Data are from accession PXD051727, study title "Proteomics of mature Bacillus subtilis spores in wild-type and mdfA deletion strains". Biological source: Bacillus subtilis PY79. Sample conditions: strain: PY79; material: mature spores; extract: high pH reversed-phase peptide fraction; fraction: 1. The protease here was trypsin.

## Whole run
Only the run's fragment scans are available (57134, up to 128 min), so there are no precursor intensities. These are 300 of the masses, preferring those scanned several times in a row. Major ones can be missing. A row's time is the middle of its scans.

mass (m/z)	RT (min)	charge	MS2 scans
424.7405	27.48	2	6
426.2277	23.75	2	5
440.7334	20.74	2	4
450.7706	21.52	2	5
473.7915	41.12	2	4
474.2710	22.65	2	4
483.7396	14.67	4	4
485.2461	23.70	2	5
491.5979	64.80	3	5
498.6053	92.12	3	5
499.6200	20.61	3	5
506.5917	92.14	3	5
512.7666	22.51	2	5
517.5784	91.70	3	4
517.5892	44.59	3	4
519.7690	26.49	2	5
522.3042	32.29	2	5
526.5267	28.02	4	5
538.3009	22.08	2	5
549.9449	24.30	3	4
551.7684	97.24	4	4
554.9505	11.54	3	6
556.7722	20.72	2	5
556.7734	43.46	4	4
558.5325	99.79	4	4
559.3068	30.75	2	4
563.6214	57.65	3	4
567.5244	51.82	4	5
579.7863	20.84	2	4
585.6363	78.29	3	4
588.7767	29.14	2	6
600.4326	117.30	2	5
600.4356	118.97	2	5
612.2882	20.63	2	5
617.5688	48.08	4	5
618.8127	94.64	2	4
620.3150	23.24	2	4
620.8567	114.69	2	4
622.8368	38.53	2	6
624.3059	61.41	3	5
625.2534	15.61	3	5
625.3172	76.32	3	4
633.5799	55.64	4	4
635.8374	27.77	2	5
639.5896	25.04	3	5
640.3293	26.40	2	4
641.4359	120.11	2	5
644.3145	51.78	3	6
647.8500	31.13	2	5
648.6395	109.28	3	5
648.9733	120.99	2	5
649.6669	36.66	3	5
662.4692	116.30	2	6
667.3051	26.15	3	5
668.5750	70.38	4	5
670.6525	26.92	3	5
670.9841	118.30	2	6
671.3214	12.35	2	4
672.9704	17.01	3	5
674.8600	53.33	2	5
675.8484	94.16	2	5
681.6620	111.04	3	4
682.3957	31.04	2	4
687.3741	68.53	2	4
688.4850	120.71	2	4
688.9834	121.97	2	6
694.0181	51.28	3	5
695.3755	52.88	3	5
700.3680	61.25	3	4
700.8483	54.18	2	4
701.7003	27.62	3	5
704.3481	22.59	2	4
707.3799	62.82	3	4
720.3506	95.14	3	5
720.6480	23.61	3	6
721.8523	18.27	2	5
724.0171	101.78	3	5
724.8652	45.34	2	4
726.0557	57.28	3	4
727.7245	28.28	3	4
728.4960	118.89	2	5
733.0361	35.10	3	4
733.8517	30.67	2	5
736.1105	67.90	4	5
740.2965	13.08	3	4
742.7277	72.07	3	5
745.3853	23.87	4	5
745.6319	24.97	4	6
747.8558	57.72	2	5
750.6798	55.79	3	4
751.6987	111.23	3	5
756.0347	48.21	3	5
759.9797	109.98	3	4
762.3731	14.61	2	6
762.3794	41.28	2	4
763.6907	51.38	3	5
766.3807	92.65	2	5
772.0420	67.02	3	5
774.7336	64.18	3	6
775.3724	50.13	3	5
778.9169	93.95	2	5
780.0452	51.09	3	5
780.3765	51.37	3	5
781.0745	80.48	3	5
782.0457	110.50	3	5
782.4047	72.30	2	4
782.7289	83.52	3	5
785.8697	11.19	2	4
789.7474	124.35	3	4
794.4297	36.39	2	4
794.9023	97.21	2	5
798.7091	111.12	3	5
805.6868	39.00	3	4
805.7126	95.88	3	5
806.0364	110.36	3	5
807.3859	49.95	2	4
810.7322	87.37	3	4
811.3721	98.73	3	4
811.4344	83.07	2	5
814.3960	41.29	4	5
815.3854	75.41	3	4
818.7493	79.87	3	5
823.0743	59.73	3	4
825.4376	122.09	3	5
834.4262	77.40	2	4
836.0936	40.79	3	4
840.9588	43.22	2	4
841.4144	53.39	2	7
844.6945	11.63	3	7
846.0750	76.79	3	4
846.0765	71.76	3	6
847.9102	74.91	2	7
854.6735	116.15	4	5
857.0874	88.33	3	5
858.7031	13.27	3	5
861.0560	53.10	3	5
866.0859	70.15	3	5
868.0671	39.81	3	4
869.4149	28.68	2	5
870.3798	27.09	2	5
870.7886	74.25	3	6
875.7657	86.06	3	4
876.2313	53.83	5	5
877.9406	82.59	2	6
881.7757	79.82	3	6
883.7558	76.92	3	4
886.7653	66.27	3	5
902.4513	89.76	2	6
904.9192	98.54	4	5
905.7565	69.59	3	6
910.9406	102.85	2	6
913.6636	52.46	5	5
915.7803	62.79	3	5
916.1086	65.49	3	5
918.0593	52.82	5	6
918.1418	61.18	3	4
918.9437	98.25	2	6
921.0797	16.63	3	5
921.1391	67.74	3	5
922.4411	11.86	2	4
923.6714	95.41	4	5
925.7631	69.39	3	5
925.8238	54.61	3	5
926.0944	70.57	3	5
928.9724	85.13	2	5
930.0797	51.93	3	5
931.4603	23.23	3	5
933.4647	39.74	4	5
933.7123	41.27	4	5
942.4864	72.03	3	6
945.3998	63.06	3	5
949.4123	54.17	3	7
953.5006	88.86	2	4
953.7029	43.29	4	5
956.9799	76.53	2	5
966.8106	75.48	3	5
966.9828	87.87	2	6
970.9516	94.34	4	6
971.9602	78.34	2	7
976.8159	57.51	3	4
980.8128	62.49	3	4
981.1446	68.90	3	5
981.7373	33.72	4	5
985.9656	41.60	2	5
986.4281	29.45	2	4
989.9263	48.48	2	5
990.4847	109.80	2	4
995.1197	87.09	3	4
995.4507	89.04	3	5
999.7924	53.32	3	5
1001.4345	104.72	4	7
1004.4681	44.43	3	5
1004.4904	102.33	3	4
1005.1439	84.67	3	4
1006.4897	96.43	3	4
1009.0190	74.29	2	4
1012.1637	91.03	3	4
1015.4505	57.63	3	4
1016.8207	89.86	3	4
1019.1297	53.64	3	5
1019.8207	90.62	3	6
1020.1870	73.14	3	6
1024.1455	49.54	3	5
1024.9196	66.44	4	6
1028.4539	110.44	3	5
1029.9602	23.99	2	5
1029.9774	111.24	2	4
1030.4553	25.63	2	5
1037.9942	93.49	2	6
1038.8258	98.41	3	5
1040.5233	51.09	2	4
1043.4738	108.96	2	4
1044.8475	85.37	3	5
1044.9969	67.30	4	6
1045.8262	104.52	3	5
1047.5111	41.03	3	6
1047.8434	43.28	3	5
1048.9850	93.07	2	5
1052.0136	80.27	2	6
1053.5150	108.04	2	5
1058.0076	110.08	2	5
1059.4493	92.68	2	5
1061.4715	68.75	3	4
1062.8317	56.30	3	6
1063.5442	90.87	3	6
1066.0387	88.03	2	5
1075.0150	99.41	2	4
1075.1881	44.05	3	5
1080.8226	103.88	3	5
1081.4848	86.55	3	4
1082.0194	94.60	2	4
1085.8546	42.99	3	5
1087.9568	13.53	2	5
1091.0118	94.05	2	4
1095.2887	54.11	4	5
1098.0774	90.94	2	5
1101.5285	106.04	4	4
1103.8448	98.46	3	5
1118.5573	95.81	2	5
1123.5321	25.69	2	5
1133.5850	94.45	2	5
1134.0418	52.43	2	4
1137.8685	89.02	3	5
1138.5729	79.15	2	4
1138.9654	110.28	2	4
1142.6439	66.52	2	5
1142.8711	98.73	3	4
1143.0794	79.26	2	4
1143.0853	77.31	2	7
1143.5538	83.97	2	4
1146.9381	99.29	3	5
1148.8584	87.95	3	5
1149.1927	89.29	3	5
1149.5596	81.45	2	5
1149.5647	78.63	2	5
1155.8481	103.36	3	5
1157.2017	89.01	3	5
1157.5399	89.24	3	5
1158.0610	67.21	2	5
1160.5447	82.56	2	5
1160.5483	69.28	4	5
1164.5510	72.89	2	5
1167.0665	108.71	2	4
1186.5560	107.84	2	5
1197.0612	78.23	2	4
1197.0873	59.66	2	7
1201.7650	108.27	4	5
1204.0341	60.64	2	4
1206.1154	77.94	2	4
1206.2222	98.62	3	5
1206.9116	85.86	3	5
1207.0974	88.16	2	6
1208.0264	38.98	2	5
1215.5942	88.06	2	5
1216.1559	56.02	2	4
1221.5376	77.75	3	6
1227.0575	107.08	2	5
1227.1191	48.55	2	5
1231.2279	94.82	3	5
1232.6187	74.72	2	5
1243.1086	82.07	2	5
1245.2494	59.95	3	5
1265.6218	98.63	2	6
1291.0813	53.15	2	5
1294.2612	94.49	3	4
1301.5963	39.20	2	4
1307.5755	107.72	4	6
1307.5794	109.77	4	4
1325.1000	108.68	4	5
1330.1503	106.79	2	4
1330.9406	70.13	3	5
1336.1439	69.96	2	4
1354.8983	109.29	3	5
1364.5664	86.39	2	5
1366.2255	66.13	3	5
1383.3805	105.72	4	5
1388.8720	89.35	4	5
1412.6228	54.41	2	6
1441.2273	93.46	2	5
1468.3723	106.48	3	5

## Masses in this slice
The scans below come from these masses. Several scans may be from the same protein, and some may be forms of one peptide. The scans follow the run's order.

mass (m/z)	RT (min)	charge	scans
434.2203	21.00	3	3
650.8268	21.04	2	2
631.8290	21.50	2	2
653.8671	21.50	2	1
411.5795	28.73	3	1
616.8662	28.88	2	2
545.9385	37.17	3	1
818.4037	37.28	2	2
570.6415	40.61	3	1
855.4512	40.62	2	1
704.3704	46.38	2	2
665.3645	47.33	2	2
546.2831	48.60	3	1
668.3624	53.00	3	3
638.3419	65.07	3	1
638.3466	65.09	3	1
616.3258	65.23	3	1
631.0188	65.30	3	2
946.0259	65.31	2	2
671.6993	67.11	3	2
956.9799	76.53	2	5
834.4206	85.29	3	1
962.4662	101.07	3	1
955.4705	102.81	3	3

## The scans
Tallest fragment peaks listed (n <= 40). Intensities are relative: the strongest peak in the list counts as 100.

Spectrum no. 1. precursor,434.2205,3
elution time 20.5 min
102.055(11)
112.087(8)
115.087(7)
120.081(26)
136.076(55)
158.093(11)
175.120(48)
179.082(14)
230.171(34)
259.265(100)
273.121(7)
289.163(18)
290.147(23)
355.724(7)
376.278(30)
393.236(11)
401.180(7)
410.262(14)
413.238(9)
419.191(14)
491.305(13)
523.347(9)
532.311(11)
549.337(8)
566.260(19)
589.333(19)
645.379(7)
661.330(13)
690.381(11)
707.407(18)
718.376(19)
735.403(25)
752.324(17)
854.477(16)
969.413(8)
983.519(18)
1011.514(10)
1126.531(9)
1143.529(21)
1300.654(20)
Best match: [TMT6plex]-YRGEFEDR
Posterior probability: 99%
Other possibilities: none found
Interpreted peaks: immonium E 102.055, immonium R-NH3 112.087, immonium F 120.081, immonium Y 136.076, y1-NH3+ 158.093, y1+ 175.120, tag ion 230.171, y2-NH3+ 273.121, y2+ 290.147, b1+ 393.236, y3-H2O+ 401.180, y3+ 419.191, b2-NH3+ 532.311, b2+ 549.337, y4+ 566.260, b3-NH3+ 589.333, a4+ 707.407, b4-NH3+ 718.376, b4+ 735.403, y6+ 752.324, a6+ 983.519, b6+ 1011.514, precursor+ 1300.654

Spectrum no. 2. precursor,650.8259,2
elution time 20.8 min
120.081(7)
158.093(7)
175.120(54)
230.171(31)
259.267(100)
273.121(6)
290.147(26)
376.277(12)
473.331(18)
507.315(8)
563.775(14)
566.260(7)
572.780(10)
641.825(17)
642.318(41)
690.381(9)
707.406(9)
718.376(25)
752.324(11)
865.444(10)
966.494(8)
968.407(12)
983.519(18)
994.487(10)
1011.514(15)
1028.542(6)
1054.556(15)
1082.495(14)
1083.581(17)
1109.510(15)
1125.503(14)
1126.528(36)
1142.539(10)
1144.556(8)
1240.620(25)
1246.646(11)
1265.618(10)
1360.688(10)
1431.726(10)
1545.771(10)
The same neutral mass as scan 1, in a different charge state and at about the same time. The peaks in common include that scan's b6+, y1+, y2+, y4+ and y6+.
Best match: [TMT6plex]-YRGEFEDR
Posterior probability: 99%
Other possibilities: none found
Interpreted peaks: immonium F 120.081, y1-NH3+ 158.093, y1+ 175.120, tag ion 230.171, y2-NH3+ 273.121, y2+ 290.147, b7++ 563.775, y4+ 566.260, precursor-H2O++ 641.825, precursor-NH3++ 642.318, b4-NH3+ 718.376, y6+ 752.324, b5-NH3+ 865.444, a6+ 983.519, b6-NH3+ 994.487, b6+ 1011.514, b7-NH3+ 1109.510

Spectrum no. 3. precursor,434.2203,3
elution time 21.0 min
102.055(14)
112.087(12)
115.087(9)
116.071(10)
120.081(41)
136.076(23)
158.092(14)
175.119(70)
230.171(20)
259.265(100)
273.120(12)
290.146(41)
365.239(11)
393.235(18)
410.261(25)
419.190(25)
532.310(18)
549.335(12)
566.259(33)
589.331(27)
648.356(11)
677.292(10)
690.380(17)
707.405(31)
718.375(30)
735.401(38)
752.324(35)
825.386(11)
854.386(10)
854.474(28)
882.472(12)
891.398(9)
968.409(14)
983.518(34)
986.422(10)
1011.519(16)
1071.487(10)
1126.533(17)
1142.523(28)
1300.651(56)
Same precursor as scan 1. Recurring here: scan 1's b2+, b4+, b6+, y1+, y2+, y3+, y4+ and y6+.
Best match: [TMT6plex]-YRGEFEDR
Posterior probability: 99%
Other possibilities: none found
Interpreted peaks: immonium E 102.055, immonium R-NH3 112.087, immonium F 120.081, immonium Y 136.076, y1-NH3+ 158.092, y1+ 175.119, tag ion 230.171, y2-NH3+ 273.120, y2+ 290.146, a1+ 365.239, b1+ 393.235, y3+ 419.190, b2-NH3+ 532.310, b2+ 549.335, y4+ 566.259, b3-NH3+ 589.331, y5-H2O+ 677.292, a4+ 707.405, b4-NH3+ 718.375, b4+ 735.401, y6+ 752.324, a5+ 854.474, b5+ 882.472, y7-NH3+ 891.398, a6+ 983.518, b6+ 1011.519, b7+ 1126.533, precursor+ 1300.651

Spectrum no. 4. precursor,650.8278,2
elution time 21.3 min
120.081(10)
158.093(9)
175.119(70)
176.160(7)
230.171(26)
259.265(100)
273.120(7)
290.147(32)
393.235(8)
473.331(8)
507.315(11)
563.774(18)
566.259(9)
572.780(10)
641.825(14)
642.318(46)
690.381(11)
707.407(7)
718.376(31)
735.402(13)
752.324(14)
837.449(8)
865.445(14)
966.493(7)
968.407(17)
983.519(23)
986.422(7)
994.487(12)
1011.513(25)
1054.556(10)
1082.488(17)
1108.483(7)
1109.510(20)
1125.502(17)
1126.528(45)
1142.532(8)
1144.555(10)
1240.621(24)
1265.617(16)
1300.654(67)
Same neutral mass as scan 1, at another charge. Recurring here: scan 1's b1+, b4+, b6+, y1+, y2+, y4+ and y6+.
Best match: [TMT6plex]-YRGEFEDR
Posterior probability: 99%
Other possibilities: none found
Interpreted peaks: immonium F 120.081, y1-NH3+ 158.093, y1+ 175.119, tag ion 230.171, y2-NH3+ 273.120, y2+ 290.147, b1+ 393.235, b7++ 563.774, y4+ 566.259, precursor-H2O++ 641.825, precursor-NH3++ 642.318, a4+ 707.407, b4-NH3+ 718.376, b4+ 735.402, y6+ 752.324, b5-NH3+ 865.445, a6+ 983.519, b6-NH3+ 994.487, b6+ 1011.513, b7-NH3+ 1109.510, precursor+ 1300.654

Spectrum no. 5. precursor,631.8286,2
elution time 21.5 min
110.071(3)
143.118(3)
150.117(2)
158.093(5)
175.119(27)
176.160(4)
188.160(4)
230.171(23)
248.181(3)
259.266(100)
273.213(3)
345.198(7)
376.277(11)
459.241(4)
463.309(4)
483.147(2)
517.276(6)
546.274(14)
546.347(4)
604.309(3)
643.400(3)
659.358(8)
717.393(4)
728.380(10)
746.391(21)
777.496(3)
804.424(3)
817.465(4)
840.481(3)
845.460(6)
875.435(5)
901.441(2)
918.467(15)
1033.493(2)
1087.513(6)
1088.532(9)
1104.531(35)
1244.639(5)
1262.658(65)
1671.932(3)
Best match: [TMT6plex]-DNSISVQDR
Posterior probability: 99%
Other possibilities: none found
Interpreted peaks: y1-NH3+ 158.093, y1+ 175.119, tag ion 230.171, b1+ 345.198, b2+ 459.241, y4+ 517.276, b3+ 546.274, y5+ 604.309, b4+ 659.358, y6+ 717.393, b5-H2O+ 728.380, b5+ 746.391, y7+ 804.424, a6+ 817.465, b6+ 845.460, y8-NH3+ 901.441, y8+ 918.467, precursor+ 1262.658

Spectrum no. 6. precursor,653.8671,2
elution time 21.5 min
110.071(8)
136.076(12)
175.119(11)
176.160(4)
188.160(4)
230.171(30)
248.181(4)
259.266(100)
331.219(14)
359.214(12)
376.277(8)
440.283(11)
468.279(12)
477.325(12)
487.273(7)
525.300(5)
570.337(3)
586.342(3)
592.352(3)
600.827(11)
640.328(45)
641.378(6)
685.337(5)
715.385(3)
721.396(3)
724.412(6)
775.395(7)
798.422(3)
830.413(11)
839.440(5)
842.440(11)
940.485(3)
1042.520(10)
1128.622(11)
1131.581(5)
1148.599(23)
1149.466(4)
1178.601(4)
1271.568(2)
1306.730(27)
Best match: [TMT6plex]-EQVEDTK[TMT6plex]
Posterior probability: 99%
Other possibilities: none found
Interpreted peaks: tag ion 230.171, a1+ 331.219, b1+ 359.214, y1+ 376.277, y2+ 477.325, b2+ 487.273, b3+ 586.342, y3+ 592.352, b4+ 715.385, y4+ 721.396, b5+ 830.413, precursor+ 1306.730

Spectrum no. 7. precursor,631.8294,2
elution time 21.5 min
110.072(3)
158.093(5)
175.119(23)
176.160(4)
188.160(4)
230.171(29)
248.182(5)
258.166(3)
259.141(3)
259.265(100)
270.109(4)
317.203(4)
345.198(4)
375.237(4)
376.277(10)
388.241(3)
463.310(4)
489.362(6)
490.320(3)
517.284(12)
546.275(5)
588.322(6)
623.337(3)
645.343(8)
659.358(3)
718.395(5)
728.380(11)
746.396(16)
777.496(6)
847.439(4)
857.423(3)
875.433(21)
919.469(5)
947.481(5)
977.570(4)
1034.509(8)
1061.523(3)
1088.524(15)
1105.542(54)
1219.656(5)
The same precursor as scan 5 and at about the same time. Recurring here: scan 5's b1+, b3+, b4+, b5+ and y1+.
Best match: [TMT6plex]-DNSISVQDR
Posterior probability: 99%
Other possibilities: none found
Interpreted peaks: y1-NH3+ 158.093, y1+ 175.119, tag ion 230.171, y4++ 259.141, a1+ 317.203, b1+ 345.198, b3+ 546.275, b4+ 659.358, a5+ 718.395, b5-H2O+ 728.380, b5+ 746.396

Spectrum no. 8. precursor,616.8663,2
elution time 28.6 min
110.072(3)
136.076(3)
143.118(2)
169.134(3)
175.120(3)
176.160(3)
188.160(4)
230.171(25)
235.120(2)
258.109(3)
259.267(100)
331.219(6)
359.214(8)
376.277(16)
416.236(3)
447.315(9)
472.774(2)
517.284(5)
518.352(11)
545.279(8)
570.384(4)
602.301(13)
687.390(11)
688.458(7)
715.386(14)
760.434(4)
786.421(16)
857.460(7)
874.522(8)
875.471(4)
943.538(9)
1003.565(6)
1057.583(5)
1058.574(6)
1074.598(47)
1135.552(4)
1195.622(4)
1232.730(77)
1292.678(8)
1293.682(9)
Best match: [TMT6plex]-EGEGIAAK[TMT6plex]
Posterior probability: 99%
Other possibilities: none found
Interpreted peaks: tag ion 230.171, a1+ 331.219, b1+ 359.214, y1+ 376.277, b2+ 416.236, y2+ 447.315, a3+ 517.284, y3+ 518.352, b3+ 545.279, b4+ 602.301, a5+ 687.390, y5+ 688.458, b5+ 715.386, b6+ 786.421, b7+ 857.460, y7+ 874.522, precursor+ 1232.730

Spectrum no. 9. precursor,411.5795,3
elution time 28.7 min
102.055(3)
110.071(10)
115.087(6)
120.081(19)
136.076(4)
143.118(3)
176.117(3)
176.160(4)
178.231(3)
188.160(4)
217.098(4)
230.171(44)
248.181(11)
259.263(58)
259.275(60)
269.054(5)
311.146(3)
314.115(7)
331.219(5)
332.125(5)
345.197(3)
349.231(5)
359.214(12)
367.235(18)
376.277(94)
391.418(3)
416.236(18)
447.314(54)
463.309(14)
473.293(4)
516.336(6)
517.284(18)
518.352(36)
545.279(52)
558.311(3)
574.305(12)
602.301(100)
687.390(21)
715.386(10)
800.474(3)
Same neutral mass as scan 8, at another charge and at about the same time. The peaks in common include scan 8's b1+, b2+, b3+, b4+, b5+, y1+, y2+ and y3+.
Best match: [TMT6plex]-EGEGIAAK[TMT6plex]
Posterior probability: 99%
Other possibilities: none found
Interpreted peaks: immonium E 102.055, tag ion 230.171, a1+ 331.219, b1+ 359.214, y1+ 376.277, b2+ 416.236, y2+ 447.314, a3+ 517.284, y3+ 518.352, b3+ 545.279, a4+ 574.305, b4+ 602.301, a5+ 687.390, b5+ 715.386, y6-NH3+ 800.474

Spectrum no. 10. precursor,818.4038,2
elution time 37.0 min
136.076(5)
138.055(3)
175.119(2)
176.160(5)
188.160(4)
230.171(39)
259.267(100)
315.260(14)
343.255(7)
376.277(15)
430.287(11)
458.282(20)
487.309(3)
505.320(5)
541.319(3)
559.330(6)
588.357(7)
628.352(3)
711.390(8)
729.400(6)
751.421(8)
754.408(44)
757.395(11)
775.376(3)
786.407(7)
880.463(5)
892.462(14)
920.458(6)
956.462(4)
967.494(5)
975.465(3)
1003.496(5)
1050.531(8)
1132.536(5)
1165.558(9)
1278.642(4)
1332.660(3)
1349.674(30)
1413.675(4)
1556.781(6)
Best match: [TMT6plex]-IDM[Oxidation]SEYM[Oxidation]EK[TMT6plex]
Posterior probability: 80%
Other possibilities: [TMT6plex]-LDM[Oxidation]SEYM[Oxidation]EK[TMT6plex] [15%]
These differ only by I and L, which have the same mass.
Interpreted peaks under the best match: immonium Y 136.076, tag ion 230.171, a1+ 315.260, b1+ 343.255, y1+ 376.277, a2+ 430.287, b2+ 458.282, y2-H2O+ 487.309, y2+ 505.320, b3-CH4SO+ 541.319, y3-CH4SO+ 588.357, b4-CH4SO+ 628.352, y4-CH4SO+ 751.421, b5-CH4SO+ 757.395, precursor-CH4SO++ 786.407, y5-CH4SO+ 880.463, b6-CH4SO+ 920.458, y6-CH4SO+ 967.494

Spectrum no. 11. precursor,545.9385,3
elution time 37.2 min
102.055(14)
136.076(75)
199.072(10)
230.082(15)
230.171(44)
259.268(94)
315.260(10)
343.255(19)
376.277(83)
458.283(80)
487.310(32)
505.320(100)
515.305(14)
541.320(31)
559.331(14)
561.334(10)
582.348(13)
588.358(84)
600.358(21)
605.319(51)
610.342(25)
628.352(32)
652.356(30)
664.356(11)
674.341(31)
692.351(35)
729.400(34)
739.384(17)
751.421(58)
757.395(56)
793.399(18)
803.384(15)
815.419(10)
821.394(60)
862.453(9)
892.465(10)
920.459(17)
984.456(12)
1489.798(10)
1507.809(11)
Best match: [TMT6plex]-IDM[Oxidation]SEYM[Oxidation]EK[TMT6plex]
Posterior probability: 80%
Other possibilities: [TMT6plex]-LDM[Oxidation]SEYM[Oxidation]EK[TMT6plex] [15%]
These differ only by I and L, which have the same mass.
Interpreted peaks under the best match: immonium E 102.055, immonium Y 136.076, tag ion 230.171, a1+ 315.260, b1+ 343.255, y1+ 376.277, b2+ 458.283, y2-H2O+ 487.310, y2+ 505.320, b3-CH4SO+ 541.320, y3-CH4SO+ 588.358, b3+ 605.319, b4-CH4SO+ 628.352, y3+ 652.356, a4+ 664.356, b4-H2O+ 674.341, b4+ 692.351, y4-CH4SO+ 751.421, b5-CH4SO+ 757.395, a5+ 793.399, b5-H2O+ 803.384, y4+ 815.419, b5+ 821.394, b6-CH4SO+ 920.459, b6+ 984.456

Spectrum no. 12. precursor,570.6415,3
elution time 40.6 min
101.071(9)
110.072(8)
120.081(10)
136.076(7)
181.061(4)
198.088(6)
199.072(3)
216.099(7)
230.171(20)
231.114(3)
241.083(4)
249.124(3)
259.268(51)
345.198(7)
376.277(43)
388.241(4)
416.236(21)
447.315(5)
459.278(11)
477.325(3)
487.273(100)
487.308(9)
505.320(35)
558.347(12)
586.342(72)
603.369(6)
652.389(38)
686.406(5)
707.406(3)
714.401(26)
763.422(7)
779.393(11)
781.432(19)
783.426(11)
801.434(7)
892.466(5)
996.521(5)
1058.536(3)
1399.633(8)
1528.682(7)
Best match: [TMT6plex]-DAAVQSQEFEK[TMT6plex]
Posterior probability: 99%
Other possibilities: none found
Interpreted peaks: immonium Q 101.071, immonium F 120.081, internal QS-H2O 198.088, internal QS 216.099, tag ion 230.171, b1+ 345.198, y1+ 376.277, a2+ 388.241, b2+ 416.236, a3+ 459.278, b3+ 487.273, y2-H2O+ 487.308, y2+ 505.320, a4+ 558.347, b4+ 586.342, y3+ 652.389, a5+ 686.406, b5+ 714.401, y4-H2O+ 763.422, y4+ 781.432, b6-H2O+ 783.426, b6+ 801.434, y5-NH3+ 892.466, y6+ 996.521, b8+ 1058.536

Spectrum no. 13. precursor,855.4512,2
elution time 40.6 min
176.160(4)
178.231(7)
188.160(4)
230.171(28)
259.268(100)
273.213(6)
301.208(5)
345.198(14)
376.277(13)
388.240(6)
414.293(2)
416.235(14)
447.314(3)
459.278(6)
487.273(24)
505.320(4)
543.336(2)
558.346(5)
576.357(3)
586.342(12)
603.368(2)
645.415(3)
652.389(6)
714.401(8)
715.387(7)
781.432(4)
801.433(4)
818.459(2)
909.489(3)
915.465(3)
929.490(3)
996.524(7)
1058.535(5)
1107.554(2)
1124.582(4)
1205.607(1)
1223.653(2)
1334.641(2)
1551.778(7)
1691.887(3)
The same neutral mass as scan 12, in a different charge state and at about the same time. Recurring here: scan 12's b5+, b6+, b8+, y1+, y2+, y3+, y4+ and y6+.
Best match: [TMT6plex]-DAAVQSQEFEK[TMT6plex]
Posterior probability: 90%
Other possibilities: none found
Interpreted peaks: tag ion 230.171, b1+ 345.198, y1+ 376.277, a2+ 388.240, b2+ 416.235, a3+ 459.278, b3+ 487.273, y2+ 505.320, a4+ 558.346, b4+ 586.342, y3+ 652.389, b5+ 714.401, y4+ 781.432, b6+ 801.433, y5+ 909.489, b7+ 929.490, y6+ 996.524, b8+ 1058.535, y7-NH3+ 1107.554, y7+ 1124.582, b9+ 1205.607, y8+ 1223.653, b10+ 1334.641

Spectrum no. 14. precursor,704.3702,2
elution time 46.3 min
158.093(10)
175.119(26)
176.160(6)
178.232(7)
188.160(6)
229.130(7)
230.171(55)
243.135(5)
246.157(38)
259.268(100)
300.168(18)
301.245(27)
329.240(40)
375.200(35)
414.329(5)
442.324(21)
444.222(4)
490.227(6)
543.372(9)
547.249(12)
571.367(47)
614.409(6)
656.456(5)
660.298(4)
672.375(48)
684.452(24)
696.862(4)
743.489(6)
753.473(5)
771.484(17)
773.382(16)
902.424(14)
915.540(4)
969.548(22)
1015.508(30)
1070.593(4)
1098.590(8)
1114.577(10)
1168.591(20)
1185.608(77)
Best match: [TMT6plex]-VIELSM[Oxidation]DEAR
Posterior probability: 99%
Other possibilities: none found
Interpreted peaks: y1-NH3+ 158.093, y1+ 175.119, y2-NH3+ 229.130, tag ion 230.171, y2+ 246.157, a1+ 301.245, b1+ 329.240, y3+ 375.200, a2+ 414.329, b2+ 442.324, y4+ 490.227, a3+ 543.372, b3+ 571.367, a4+ 656.456, y6-CH4SO+ 660.298, precursor-CH4SO++ 672.375, b4+ 684.452, a5+ 743.489, b5-H2O+ 753.473, b5+ 771.484, y7-CH4SO+ 773.382, y8-CH4SO+ 902.424, b7-CH4SO+ 969.548, y9-CH4SO+ 1015.508, b8-CH4SO+ 1098.590

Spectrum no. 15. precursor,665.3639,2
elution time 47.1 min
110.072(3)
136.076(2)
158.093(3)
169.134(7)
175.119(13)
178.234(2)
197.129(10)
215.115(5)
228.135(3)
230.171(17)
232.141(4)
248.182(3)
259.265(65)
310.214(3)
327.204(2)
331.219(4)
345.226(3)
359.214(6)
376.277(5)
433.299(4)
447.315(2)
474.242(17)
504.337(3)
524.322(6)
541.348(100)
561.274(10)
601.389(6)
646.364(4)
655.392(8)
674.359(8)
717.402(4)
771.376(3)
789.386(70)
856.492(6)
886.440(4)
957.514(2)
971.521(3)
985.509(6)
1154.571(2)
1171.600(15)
Best match: [TMT6plex]-EDSLDPVIGR
Posterior probability: 99%
Other possibilities: none found
Interpreted peaks: y1-NH3+ 158.093, internal PV-CO 169.134, y1+ 175.119, internal PV 197.129, y2-NH3+ 215.115, tag ion 230.171, y2+ 232.141, internal PVI 310.214, a1+ 331.219, y3+ 345.226, b1+ 359.214, b2+ 474.242, y5-NH3+ 524.322, y5+ 541.348, b3+ 561.274, a4+ 646.364, b4+ 674.359, b5-H2O+ 771.376, b5+ 789.386, y8+ 856.492, b6+ 886.440, a7+ 957.514, y9+ 971.521, b7+ 985.509

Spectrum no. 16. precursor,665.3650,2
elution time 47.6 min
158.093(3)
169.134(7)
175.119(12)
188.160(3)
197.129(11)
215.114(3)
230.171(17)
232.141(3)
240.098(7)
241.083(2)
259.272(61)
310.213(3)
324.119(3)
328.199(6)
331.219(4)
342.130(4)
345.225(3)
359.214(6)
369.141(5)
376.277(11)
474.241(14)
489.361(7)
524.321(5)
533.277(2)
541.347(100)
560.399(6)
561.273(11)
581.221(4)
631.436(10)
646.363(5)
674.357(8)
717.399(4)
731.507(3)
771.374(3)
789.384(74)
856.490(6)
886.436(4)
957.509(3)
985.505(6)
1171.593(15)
Same precursor as scan 15 and at about the same time. Shared peaks include that scan's b5+, b6+, b7+, y1+, y2+, y3+, y5+ and y8+.
Best match: [TMT6plex]-EDSLDPVIGR
Posterior probability: 99%
Other possibilities: none found
Interpreted peaks: y1-NH3+ 158.093, internal PV-CO 169.134, y1+ 175.119, internal PV 197.129, y2-NH3+ 215.114, tag ion 230.171, y2+ 232.141, internal PVI 310.213, y3-NH3+ 328.199, a1+ 331.219, y3+ 345.225, b1+ 359.214, b2+ 474.241, y5-NH3+ 524.321, a3+ 533.277, y5+ 541.347, b3+ 561.273, a4+ 646.363, b4+ 674.357, b5-H2O+ 771.374, b5+ 789.384, y8+ 856.490, b6+ 886.436, a7+ 957.509, b7+ 985.505

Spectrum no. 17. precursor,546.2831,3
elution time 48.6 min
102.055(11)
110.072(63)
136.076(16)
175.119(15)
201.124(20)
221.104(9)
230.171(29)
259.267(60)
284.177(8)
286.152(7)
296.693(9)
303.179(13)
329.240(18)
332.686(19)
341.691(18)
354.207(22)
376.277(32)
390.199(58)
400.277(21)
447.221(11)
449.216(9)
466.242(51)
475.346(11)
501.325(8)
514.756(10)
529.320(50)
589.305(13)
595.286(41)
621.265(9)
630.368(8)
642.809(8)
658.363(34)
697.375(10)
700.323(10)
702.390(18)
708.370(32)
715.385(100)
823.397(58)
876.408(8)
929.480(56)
Best match: [TMT6plex]-VAEEGVDLEYGAR
Posterior probability: 99%
Other possibilities: none found
Interpreted peaks: immonium E 102.055, immonium Y 136.076, y1+ 175.119, tag ion 230.171, y3-NH3+ 286.152, y3+ 303.179, b1+ 329.240, b2+ 400.277, y4-NH3+ 449.216, y4+ 466.242, a3+ 501.325, b3+ 529.320, y5+ 595.286, a4+ 630.368, b4+ 658.363, b5-H2O+ 697.375, y6+ 708.370, b5+ 715.385, y7+ 823.397, b7+ 929.480

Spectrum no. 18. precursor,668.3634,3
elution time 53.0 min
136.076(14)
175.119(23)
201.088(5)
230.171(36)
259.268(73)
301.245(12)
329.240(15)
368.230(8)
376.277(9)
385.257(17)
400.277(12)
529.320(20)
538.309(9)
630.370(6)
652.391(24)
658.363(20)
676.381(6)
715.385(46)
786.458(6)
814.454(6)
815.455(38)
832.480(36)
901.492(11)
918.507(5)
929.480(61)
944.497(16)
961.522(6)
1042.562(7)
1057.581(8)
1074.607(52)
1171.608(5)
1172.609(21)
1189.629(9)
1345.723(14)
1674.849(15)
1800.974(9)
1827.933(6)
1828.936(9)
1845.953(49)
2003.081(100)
Relative to scan 17, the neutral mass is about 366.24 Da heavier. Shared peaks include scan 17's b1+, b2+, b3+, b4+, b5+, b7+ and y1+. Moved by the same mass: scan 17's y4+ to 832.480 (y7+ here), y5+ to 961.522 (y8+ here), y6+ to 1074.607 (y9+ here), y7+ to 1189.629 (y10+ here).
Best match: [TMT6plex]-VAEEGVDLEYGARPLR
Posterior probability: 99%
Other possibilities: none found
Interpreted peaks: immonium Y 136.076, y1+ 175.119, internal AE 201.088, tag ion 230.171, a1+ 301.245, b1+ 329.240, y3-NH3+ 368.230, y3+ 385.257, b2+ 400.277, b3+ 529.320, a4+ 630.370, y6-NH3+ 652.391, b4+ 658.363, b5+ 715.385, a6+ 786.458, b6+ 814.454, y7-NH3+ 815.455, y7+ 832.480, b7+ 929.480, y8-NH3+ 944.497, y8+ 961.522, b8+ 1042.562, y9-NH3+ 1057.581, y9+ 1074.607, b9+ 1171.608, y10-NH3+ 1172.609, y10+ 1189.629, y12+ 1345.723, y15+ 1674.849, precursor+ 2003.081

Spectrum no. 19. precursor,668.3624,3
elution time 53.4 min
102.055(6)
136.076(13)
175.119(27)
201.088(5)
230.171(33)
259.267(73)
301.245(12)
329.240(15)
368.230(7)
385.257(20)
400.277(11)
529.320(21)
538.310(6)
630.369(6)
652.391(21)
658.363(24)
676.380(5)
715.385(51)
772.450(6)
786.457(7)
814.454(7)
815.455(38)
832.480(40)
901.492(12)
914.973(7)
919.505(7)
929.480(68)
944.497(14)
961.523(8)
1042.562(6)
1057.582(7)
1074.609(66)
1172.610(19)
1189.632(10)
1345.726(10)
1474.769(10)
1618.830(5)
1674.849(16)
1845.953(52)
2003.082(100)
The same precursor as scan 18 and at about the same time. The peaks in common include that scan's y1+, y3+, y7+, y8+, y9+, y10+, y12+ and y15+.
Best match: [TMT6plex]-VAEEGVDLEYGARPLR
Posterior probability: 99%
Other possibilities: none found
Interpreted peaks: immonium E 102.055, immonium Y 136.076, y1+ 175.119, internal AE 201.088, tag ion 230.171, a1+ 301.245, b1+ 329.240, y3-NH3+ 368.230, y3+ 385.257, b2+ 400.277, b3+ 529.320, a4+ 630.369, y6-NH3+ 652.391, b4+ 658.363, b5+ 715.385, a6+ 786.457, b6+ 814.454, y7-NH3+ 815.455, y7+ 832.480, b7+ 929.480, y8-NH3+ 944.497, y8+ 961.523, b8+ 1042.562, y9-NH3+ 1057.582, y9+ 1074.609, y10-NH3+ 1172.610, y10+ 1189.632, y12+ 1345.726, y13+ 1474.769, b13+ 1618.830, y15+ 1674.849, precursor+ 2003.082

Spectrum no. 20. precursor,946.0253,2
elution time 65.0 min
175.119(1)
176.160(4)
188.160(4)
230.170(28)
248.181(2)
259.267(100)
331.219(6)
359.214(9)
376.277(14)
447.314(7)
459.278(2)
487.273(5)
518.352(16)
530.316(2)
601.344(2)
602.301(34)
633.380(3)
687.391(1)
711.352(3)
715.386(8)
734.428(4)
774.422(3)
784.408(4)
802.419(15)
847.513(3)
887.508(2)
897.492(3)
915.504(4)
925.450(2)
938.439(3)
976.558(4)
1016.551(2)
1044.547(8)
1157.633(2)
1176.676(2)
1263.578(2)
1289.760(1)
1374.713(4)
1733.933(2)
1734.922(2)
Best match: [TMT6plex]-EQDLSIELTDAAK[TMT6plex]
Posterior probability: 99%
Other possibilities: none found
Interpreted peaks: tag ion 230.170, a1+ 331.219, b1+ 359.214, y1+ 376.277, y2+ 447.314, a2+ 459.278, b2+ 487.273, y3+ 518.352, b3+ 602.301, y4+ 633.380, a4+ 687.391, b4+ 715.386, y5+ 734.428, a5+ 774.422, b5-H2O+ 784.408, b5+ 802.419, y6+ 847.513, a6+ 887.508, b6-H2O+ 897.492, b6+ 915.504, y7+ 976.558, a7+ 1016.551, b7+ 1044.547, b8+ 1157.633, y9+ 1176.676, y10+ 1289.760

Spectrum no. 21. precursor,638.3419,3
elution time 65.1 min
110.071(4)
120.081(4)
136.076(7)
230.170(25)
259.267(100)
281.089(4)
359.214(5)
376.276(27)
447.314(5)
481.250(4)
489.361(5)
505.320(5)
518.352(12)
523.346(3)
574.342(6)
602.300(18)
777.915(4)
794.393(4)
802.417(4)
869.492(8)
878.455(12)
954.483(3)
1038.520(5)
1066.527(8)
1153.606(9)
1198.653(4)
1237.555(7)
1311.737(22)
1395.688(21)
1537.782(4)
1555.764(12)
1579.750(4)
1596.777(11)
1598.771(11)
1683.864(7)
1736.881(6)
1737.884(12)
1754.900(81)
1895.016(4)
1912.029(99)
Against scan 20, the neutral mass is about 21.97 Da heavier. Shared peaks include scan 20's b1+, b3+, b5+, y1+, y2+ and y3+. Shifted by that mass: scan 20's b7+ to 1066.527, y9+ to 1198.653, y10+ to 1311.737.
Best match: [TMT6plex]-EQDLSIELTDAAK[TMT6plex] + a sodium ion in place of a proton (+21.982 Da) (site open)
Posterior probability: 90%
Other possibilities: none found
Interpreted peaks: tag ion 230.170, b1+ 359.214, y1+ 376.276, y2+ 447.314, y3+ 518.352, b3+ 602.300, y12++ 777.915, b5+ 802.417, b7+ 1066.527, y9+ 1198.653, y10+ 1311.737, b10+ 1395.688

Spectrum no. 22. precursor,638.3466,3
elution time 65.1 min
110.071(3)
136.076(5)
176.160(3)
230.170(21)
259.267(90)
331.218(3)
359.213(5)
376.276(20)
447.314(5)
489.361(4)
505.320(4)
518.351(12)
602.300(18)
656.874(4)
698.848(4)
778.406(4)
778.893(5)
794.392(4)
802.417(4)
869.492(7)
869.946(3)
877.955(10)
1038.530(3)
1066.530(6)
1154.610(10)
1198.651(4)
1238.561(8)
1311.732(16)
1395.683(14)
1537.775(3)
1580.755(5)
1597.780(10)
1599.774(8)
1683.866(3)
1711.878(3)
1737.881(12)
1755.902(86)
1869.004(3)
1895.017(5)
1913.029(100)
Same precursor as scan 21 and at about the same time. Shared peaks include scan 21's b5+, b7+, b10+, y1+, y2+, y3+, y9+ and y10+.
Best match: [TMT6plex]-EQDLSIELTDAAK[TMT6plex] plus a sodium ion in place of a proton (+21.982 Da), site not determined
Posterior probability: 90%
Other possibilities: none found
Interpreted peaks: tag ion 230.170, a1+ 331.218, b1+ 359.213, y1+ 376.276, y2+ 447.314, y3+ 518.351, b3+ 602.300, b5+ 802.417, a7+ 1038.530, b7+ 1066.530, y9+ 1198.651, y10+ 1311.732, b10+ 1395.683, precursor+ 1913.029

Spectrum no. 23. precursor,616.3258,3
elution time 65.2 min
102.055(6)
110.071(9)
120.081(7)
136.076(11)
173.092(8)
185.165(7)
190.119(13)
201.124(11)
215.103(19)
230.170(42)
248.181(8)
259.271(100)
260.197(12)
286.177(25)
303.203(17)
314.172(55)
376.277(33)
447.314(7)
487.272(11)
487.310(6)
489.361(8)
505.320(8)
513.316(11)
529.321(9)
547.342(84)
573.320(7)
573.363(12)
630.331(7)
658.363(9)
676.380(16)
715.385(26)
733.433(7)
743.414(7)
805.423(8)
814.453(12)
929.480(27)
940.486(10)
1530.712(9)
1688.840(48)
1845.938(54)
Compared with scan 19, the neutral mass is about 156.11 Da lighter. Shared peaks include scan 19's b3+, b4+, b5+, b6+ and b7+. Shifted by that mass: scan 19's y7+ to 676.380 (y6+ here), y8+ to 805.423 (y7+ here).
Best match: [TMT6plex]-VAEEGVDLEYGARPL
Posterior probability: 99%
Other possibilities: none found
Interpreted peaks: immonium E 102.055, immonium Y 136.076, tag ion 230.170, y5+ 513.316, b3+ 529.321, b4+ 658.363, y6+ 676.380, b5+ 715.385, y7+ 805.423, b6+ 814.453, b7+ 929.480

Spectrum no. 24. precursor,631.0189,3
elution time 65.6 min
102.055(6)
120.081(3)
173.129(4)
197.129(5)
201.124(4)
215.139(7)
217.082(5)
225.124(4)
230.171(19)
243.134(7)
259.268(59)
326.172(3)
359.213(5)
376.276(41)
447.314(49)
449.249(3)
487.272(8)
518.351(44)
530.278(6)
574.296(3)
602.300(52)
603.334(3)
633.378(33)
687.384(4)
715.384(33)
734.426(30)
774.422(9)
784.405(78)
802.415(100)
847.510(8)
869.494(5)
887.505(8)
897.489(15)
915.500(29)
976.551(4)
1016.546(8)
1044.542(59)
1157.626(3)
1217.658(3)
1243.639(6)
Same neutral mass as scan 20, in a different charge state. Recurring here: that scan's b8+, y1+, y2+, y3+, y4+, y5+, y6+ and y7+.
Best match: [TMT6plex]-EQDLSIELTDAAK[TMT6plex]
Posterior probability: 99%
Other possibilities: none found
Interpreted peaks: immonium E 102.055, internal LS-CO 173.129, internal LT-H2O 197.129, internal LS 201.124, internal LT 215.139, internal TD 217.082, internal IE-H2O 225.124, tag ion 230.171, internal IE 243.134, b1+ 359.213, y1+ 376.276, y2+ 447.314, b2+ 487.272, y3+ 518.351, b3+ 602.300, y4+ 633.378, a4+ 687.384, b4+ 715.384, y5+ 734.426, a5+ 774.422, b5-H2O+ 784.405, b5+ 802.415, y6+ 847.510, a6+ 887.505, b6-H2O+ 897.489, b6+ 915.500, y7+ 976.551, a7+ 1016.546, b7+ 1044.542, b8+ 1157.626

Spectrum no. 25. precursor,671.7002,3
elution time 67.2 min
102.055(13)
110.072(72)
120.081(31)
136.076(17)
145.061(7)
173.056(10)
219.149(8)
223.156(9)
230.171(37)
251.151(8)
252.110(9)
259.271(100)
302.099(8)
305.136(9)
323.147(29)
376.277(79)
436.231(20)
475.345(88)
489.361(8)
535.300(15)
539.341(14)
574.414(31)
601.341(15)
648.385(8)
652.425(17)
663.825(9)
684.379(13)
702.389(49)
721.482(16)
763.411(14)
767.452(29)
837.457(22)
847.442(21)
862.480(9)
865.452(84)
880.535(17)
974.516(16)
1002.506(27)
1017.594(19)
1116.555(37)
Best match: GQHIVLDVEDGEFVVK[TMT6plex]
Posterior probability: 99%
Other possibilities: none found
Interpreted peaks: immonium E 102.055, immonium H 110.072, immonium F 120.081, internal DG-CO 145.061, internal DG 173.056, internal HI-CO 223.156, tag ion 230.171, internal HI 251.151, internal EDG 302.099, b3-H2O+ 305.136, b3+ 323.147, y1+ 376.277, b4+ 436.231, y2+ 475.345, b5+ 535.300, y3+ 574.414, b6+ 648.385, y4+ 721.482, b7+ 763.411, b8+ 862.480

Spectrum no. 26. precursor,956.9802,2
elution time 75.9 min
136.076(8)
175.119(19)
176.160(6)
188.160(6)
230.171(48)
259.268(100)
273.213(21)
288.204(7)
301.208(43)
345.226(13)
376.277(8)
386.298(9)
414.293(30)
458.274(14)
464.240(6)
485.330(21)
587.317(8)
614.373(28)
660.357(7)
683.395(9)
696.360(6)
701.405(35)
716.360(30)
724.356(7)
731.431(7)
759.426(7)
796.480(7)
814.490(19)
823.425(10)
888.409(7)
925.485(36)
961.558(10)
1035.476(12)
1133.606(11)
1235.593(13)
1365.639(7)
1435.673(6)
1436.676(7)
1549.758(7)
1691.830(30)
Best match: [TMT6plex]-ALAESIFGDEESM[Oxidation]IR
Posterior probability: 99%
Other possibilities: none found
Interpreted peaks: y1+ 175.119, tag ion 230.171, a1+ 273.213, y2+ 288.204, b1+ 301.208, a2+ 386.298, b2+ 414.293, y4-CH4SO+ 458.274, b3+ 485.330, y5-CH4SO+ 587.317, b4+ 614.373, b5-H2O+ 683.395, b5+ 701.405, y6-CH4SO+ 716.360, b6-H2O+ 796.480, b6+ 814.490, y8-CH4SO+ 888.409, b7+ 961.558, y9-CH4SO+ 1035.476, b9+ 1133.606, y11-CH4SO+ 1235.593, y13-CH4SO+ 1435.673, y13-CH4SO+ isotope 1436.676

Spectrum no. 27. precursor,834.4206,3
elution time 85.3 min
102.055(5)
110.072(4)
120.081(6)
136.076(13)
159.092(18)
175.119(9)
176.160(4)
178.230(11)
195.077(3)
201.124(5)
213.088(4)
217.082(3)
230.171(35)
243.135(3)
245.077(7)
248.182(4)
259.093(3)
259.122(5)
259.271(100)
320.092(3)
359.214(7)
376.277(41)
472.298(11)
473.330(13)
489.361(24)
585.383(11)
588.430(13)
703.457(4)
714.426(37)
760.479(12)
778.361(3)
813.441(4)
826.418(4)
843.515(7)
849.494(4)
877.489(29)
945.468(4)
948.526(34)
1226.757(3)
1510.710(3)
Best match: [TMT6plex]-EIIEYAWSDEEM[Oxidation]GDVLK[TMT6plex]
Posterior probability: 98%
Other possibilities: none found
Interpreted peaks: immonium E 102.055, immonium Y 136.076, immonium W 159.092, internal DE-CO 217.082, tag ion 230.171, internal IE 243.135, internal DE 245.077, internal EE 259.093, internal M[Oxidation]GD 320.092, b1+ 359.214, y1+ 376.277, b2+ 472.298, y2+ 489.361, b3+ 585.383, y3+ 588.430, y4+ 703.457, b4+ 714.426, y5+ 760.479, y6-CH4SO+ 843.515, a5+ 849.494, b5+ 877.489, b6+ 948.526

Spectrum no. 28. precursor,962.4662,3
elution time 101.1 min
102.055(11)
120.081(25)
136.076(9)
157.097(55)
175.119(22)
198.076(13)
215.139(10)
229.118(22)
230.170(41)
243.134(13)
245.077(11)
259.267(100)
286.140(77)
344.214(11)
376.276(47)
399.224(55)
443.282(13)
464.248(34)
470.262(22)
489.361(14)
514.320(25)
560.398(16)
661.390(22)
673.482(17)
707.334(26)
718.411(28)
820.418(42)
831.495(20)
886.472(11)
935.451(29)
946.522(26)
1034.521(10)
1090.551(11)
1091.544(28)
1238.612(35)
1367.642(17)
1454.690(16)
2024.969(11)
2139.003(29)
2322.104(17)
Best match: [TMT6plex]-NVAFGLDEESNILENENLSVAEEV with a sodium ion in place of a proton (+21.982 Da); the site is not settled
Posterior probability: 40%
Other possibilities: none found
Interpreted peaks: immonium E 102.055, immonium F 120.081, y2-H2O+ 229.118, tag ion 230.170, internal GLD 286.140, b1+ 344.214, b2+ 443.282, internal NILE 470.262, b3+ 514.320, b4+ 661.390, b5+ 718.411, b6+ 831.495, b7+ 946.522, y12+ 1367.642

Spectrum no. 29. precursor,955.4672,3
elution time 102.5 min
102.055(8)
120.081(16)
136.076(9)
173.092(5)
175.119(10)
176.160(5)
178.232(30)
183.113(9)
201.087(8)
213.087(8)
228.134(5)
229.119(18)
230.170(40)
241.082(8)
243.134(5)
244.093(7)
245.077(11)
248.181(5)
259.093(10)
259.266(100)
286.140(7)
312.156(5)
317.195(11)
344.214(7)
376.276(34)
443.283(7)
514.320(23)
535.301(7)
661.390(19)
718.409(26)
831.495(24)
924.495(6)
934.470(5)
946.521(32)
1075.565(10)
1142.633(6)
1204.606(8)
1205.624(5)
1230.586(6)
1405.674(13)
Best match: [TMT6plex]-NVAFGLDEESNILEN[Deamidated]ENLSVAEEV
Posterior probability: 40%
Other possibilities: [TMT6plex]-NVAFGLDEESNILENEN[Deamidated]LSVAEEV [40%]; [TMT6plex]-NVAFGLDEESNILENENLSVAEEV selected as M+1 [5%]
The extra dalton could be deamidation or an isotope peak.
Interpreted peaks under the best match: immonium E 102.055, immonium F 120.081, y2-H2O+ 229.119, tag ion 230.170, internal GLD 286.140, b1+ 344.214, b2+ 443.283, b3+ 514.320, b4+ 661.390, b5+ 718.409, b6+ 831.495, b7+ 946.521, b8+ 1075.565, b9+ 1204.606, b11+ 1405.674

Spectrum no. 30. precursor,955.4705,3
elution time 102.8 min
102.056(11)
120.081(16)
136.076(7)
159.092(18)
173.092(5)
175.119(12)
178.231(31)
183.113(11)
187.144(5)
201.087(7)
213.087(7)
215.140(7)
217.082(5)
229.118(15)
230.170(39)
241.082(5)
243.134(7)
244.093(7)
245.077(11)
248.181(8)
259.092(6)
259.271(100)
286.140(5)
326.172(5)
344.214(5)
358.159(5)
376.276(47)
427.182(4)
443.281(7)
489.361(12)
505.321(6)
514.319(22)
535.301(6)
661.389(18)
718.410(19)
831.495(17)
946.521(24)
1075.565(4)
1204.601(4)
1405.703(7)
Best match: [TMT6plex]-NVAFGLDEESNILENENLSVAEEV selected as M+1
Posterior probability: 55%
Other possibilities: [TMT6plex]-NVAFGLDEESNILEN[Deamidated]ENLSVAEEV [15%]; [TMT6plex]-NVAFGLDEESNILENEN[Deamidated]LSVAEEV [15%]
The extra dalton could be deamidation or an isotope peak.
Interpreted peaks under the best match: immonium E 102.056, immonium F 120.081, y2-H2O+ 229.118, tag ion 230.170, internal GLD 286.140, b1+ 344.214, y3-H2O+ 358.159, b2+ 443.281, b3+ 514.319, b4+ 661.389, b5+ 718.410, b6+ 831.495, b7+ 946.521, b8+ 1075.565, b9+ 1204.601

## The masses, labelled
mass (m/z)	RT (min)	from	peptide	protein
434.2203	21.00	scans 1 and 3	[TMT6plex]-YRGEFEDR	clpC
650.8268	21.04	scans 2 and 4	[TMT6plex]-YRGEFEDR	clpC
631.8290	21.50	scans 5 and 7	[TMT6plex]-DNSISVQDR	parE
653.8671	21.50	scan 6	[TMT6plex]-EQVEDTK[TMT6plex]	clpC
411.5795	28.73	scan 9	[TMT6plex]-EGEGIAAK[TMT6plex]	clpC
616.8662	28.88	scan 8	[TMT6plex]-EGEGIAAK[TMT6plex]	clpC
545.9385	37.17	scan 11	[TMT6plex]-IDM[Oxidation]SEYM[Oxidation]EK[TMT6plex] (I or L uncertain)	clpC (or a close relative)
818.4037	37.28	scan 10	[TMT6plex]-IDM[Oxidation]SEYM[Oxidation]EK[TMT6plex] (I or L uncertain)	clpC (or a close relative)
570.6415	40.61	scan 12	[TMT6plex]-DAAVQSQEFEK[TMT6plex]	clpC
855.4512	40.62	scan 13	[TMT6plex]-DAAVQSQEFEK[TMT6plex]	clpC
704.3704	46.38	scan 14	[TMT6plex]-VIELSM[Oxidation]DEAR	clpC
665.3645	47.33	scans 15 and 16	[TMT6plex]-EDSLDPVIGR	clpC
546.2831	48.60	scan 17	[TMT6plex]-VAEEGVDLEYGAR	clpC
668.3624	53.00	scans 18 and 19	[TMT6plex]-VAEEGVDLEYGARPLR	clpC
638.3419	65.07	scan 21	[TMT6plex]-EQDLSIELTDAAK[TMT6plex] + a sodium ion in place of a proton (+21.982 Da) (site open)	clpC
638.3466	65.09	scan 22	[TMT6plex]-EQDLSIELTDAAK[TMT6plex] with a sodium ion in place of a proton (+21.982 Da) (unlocalised)	clpC
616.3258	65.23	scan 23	[TMT6plex]-VAEEGVDLEYGARPL	clpC
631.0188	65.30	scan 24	[TMT6plex]-EQDLSIELTDAAK[TMT6plex]	clpC
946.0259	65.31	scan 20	[TMT6plex]-EQDLSIELTDAAK[TMT6plex]	clpC
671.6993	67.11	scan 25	GQHIVLDVEDGEFVVK[TMT6plex]	clpC
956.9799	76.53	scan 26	[TMT6plex]-ALAESIFGDEESM[Oxidation]IR	clpC
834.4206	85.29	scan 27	[TMT6plex]-EIIEYAWSDEEM[Oxidation]GDVLK[TMT6plex]	parE
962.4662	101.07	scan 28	[TMT6plex]-NVAFGLDEESNILENENLSVAEEV plus a sodium ion in place of a proton (+21.982 Da), site not determined (only a guess)	parE, if the peptide is right
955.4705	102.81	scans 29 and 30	[TMT6plex]-NVAFGLDEESNILENENLSVAEEV selected as M+1 (uncertain)	parE

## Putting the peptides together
- Scans 1, 2, 3, 4, 6, 8, 9, 10, 11, 12, 13, 14, 15, 16, 17, 18, 19, 20, 21, 22, 23, 24, 25 and 26: 13 peptides of Negative regulator of genetic competence ClpC/MecB (clpC, P37571). These scans cover residues 41-48, 87-96, 176-185, 253-260, 428-438, 451-457, 557-580, 736-748, 751-766 and 789-804 of its 810 residues. 1 of the peptides could also come from a close relative.
- Scans 5, 7, 27, 29 and 30: 3 peptides of DNA topoisomerase 4 subunit B (parE, Q59192). These scans cover residues 69-77, 549-565 and 632-655 of its 655 residues. Scan 28 may belong here too.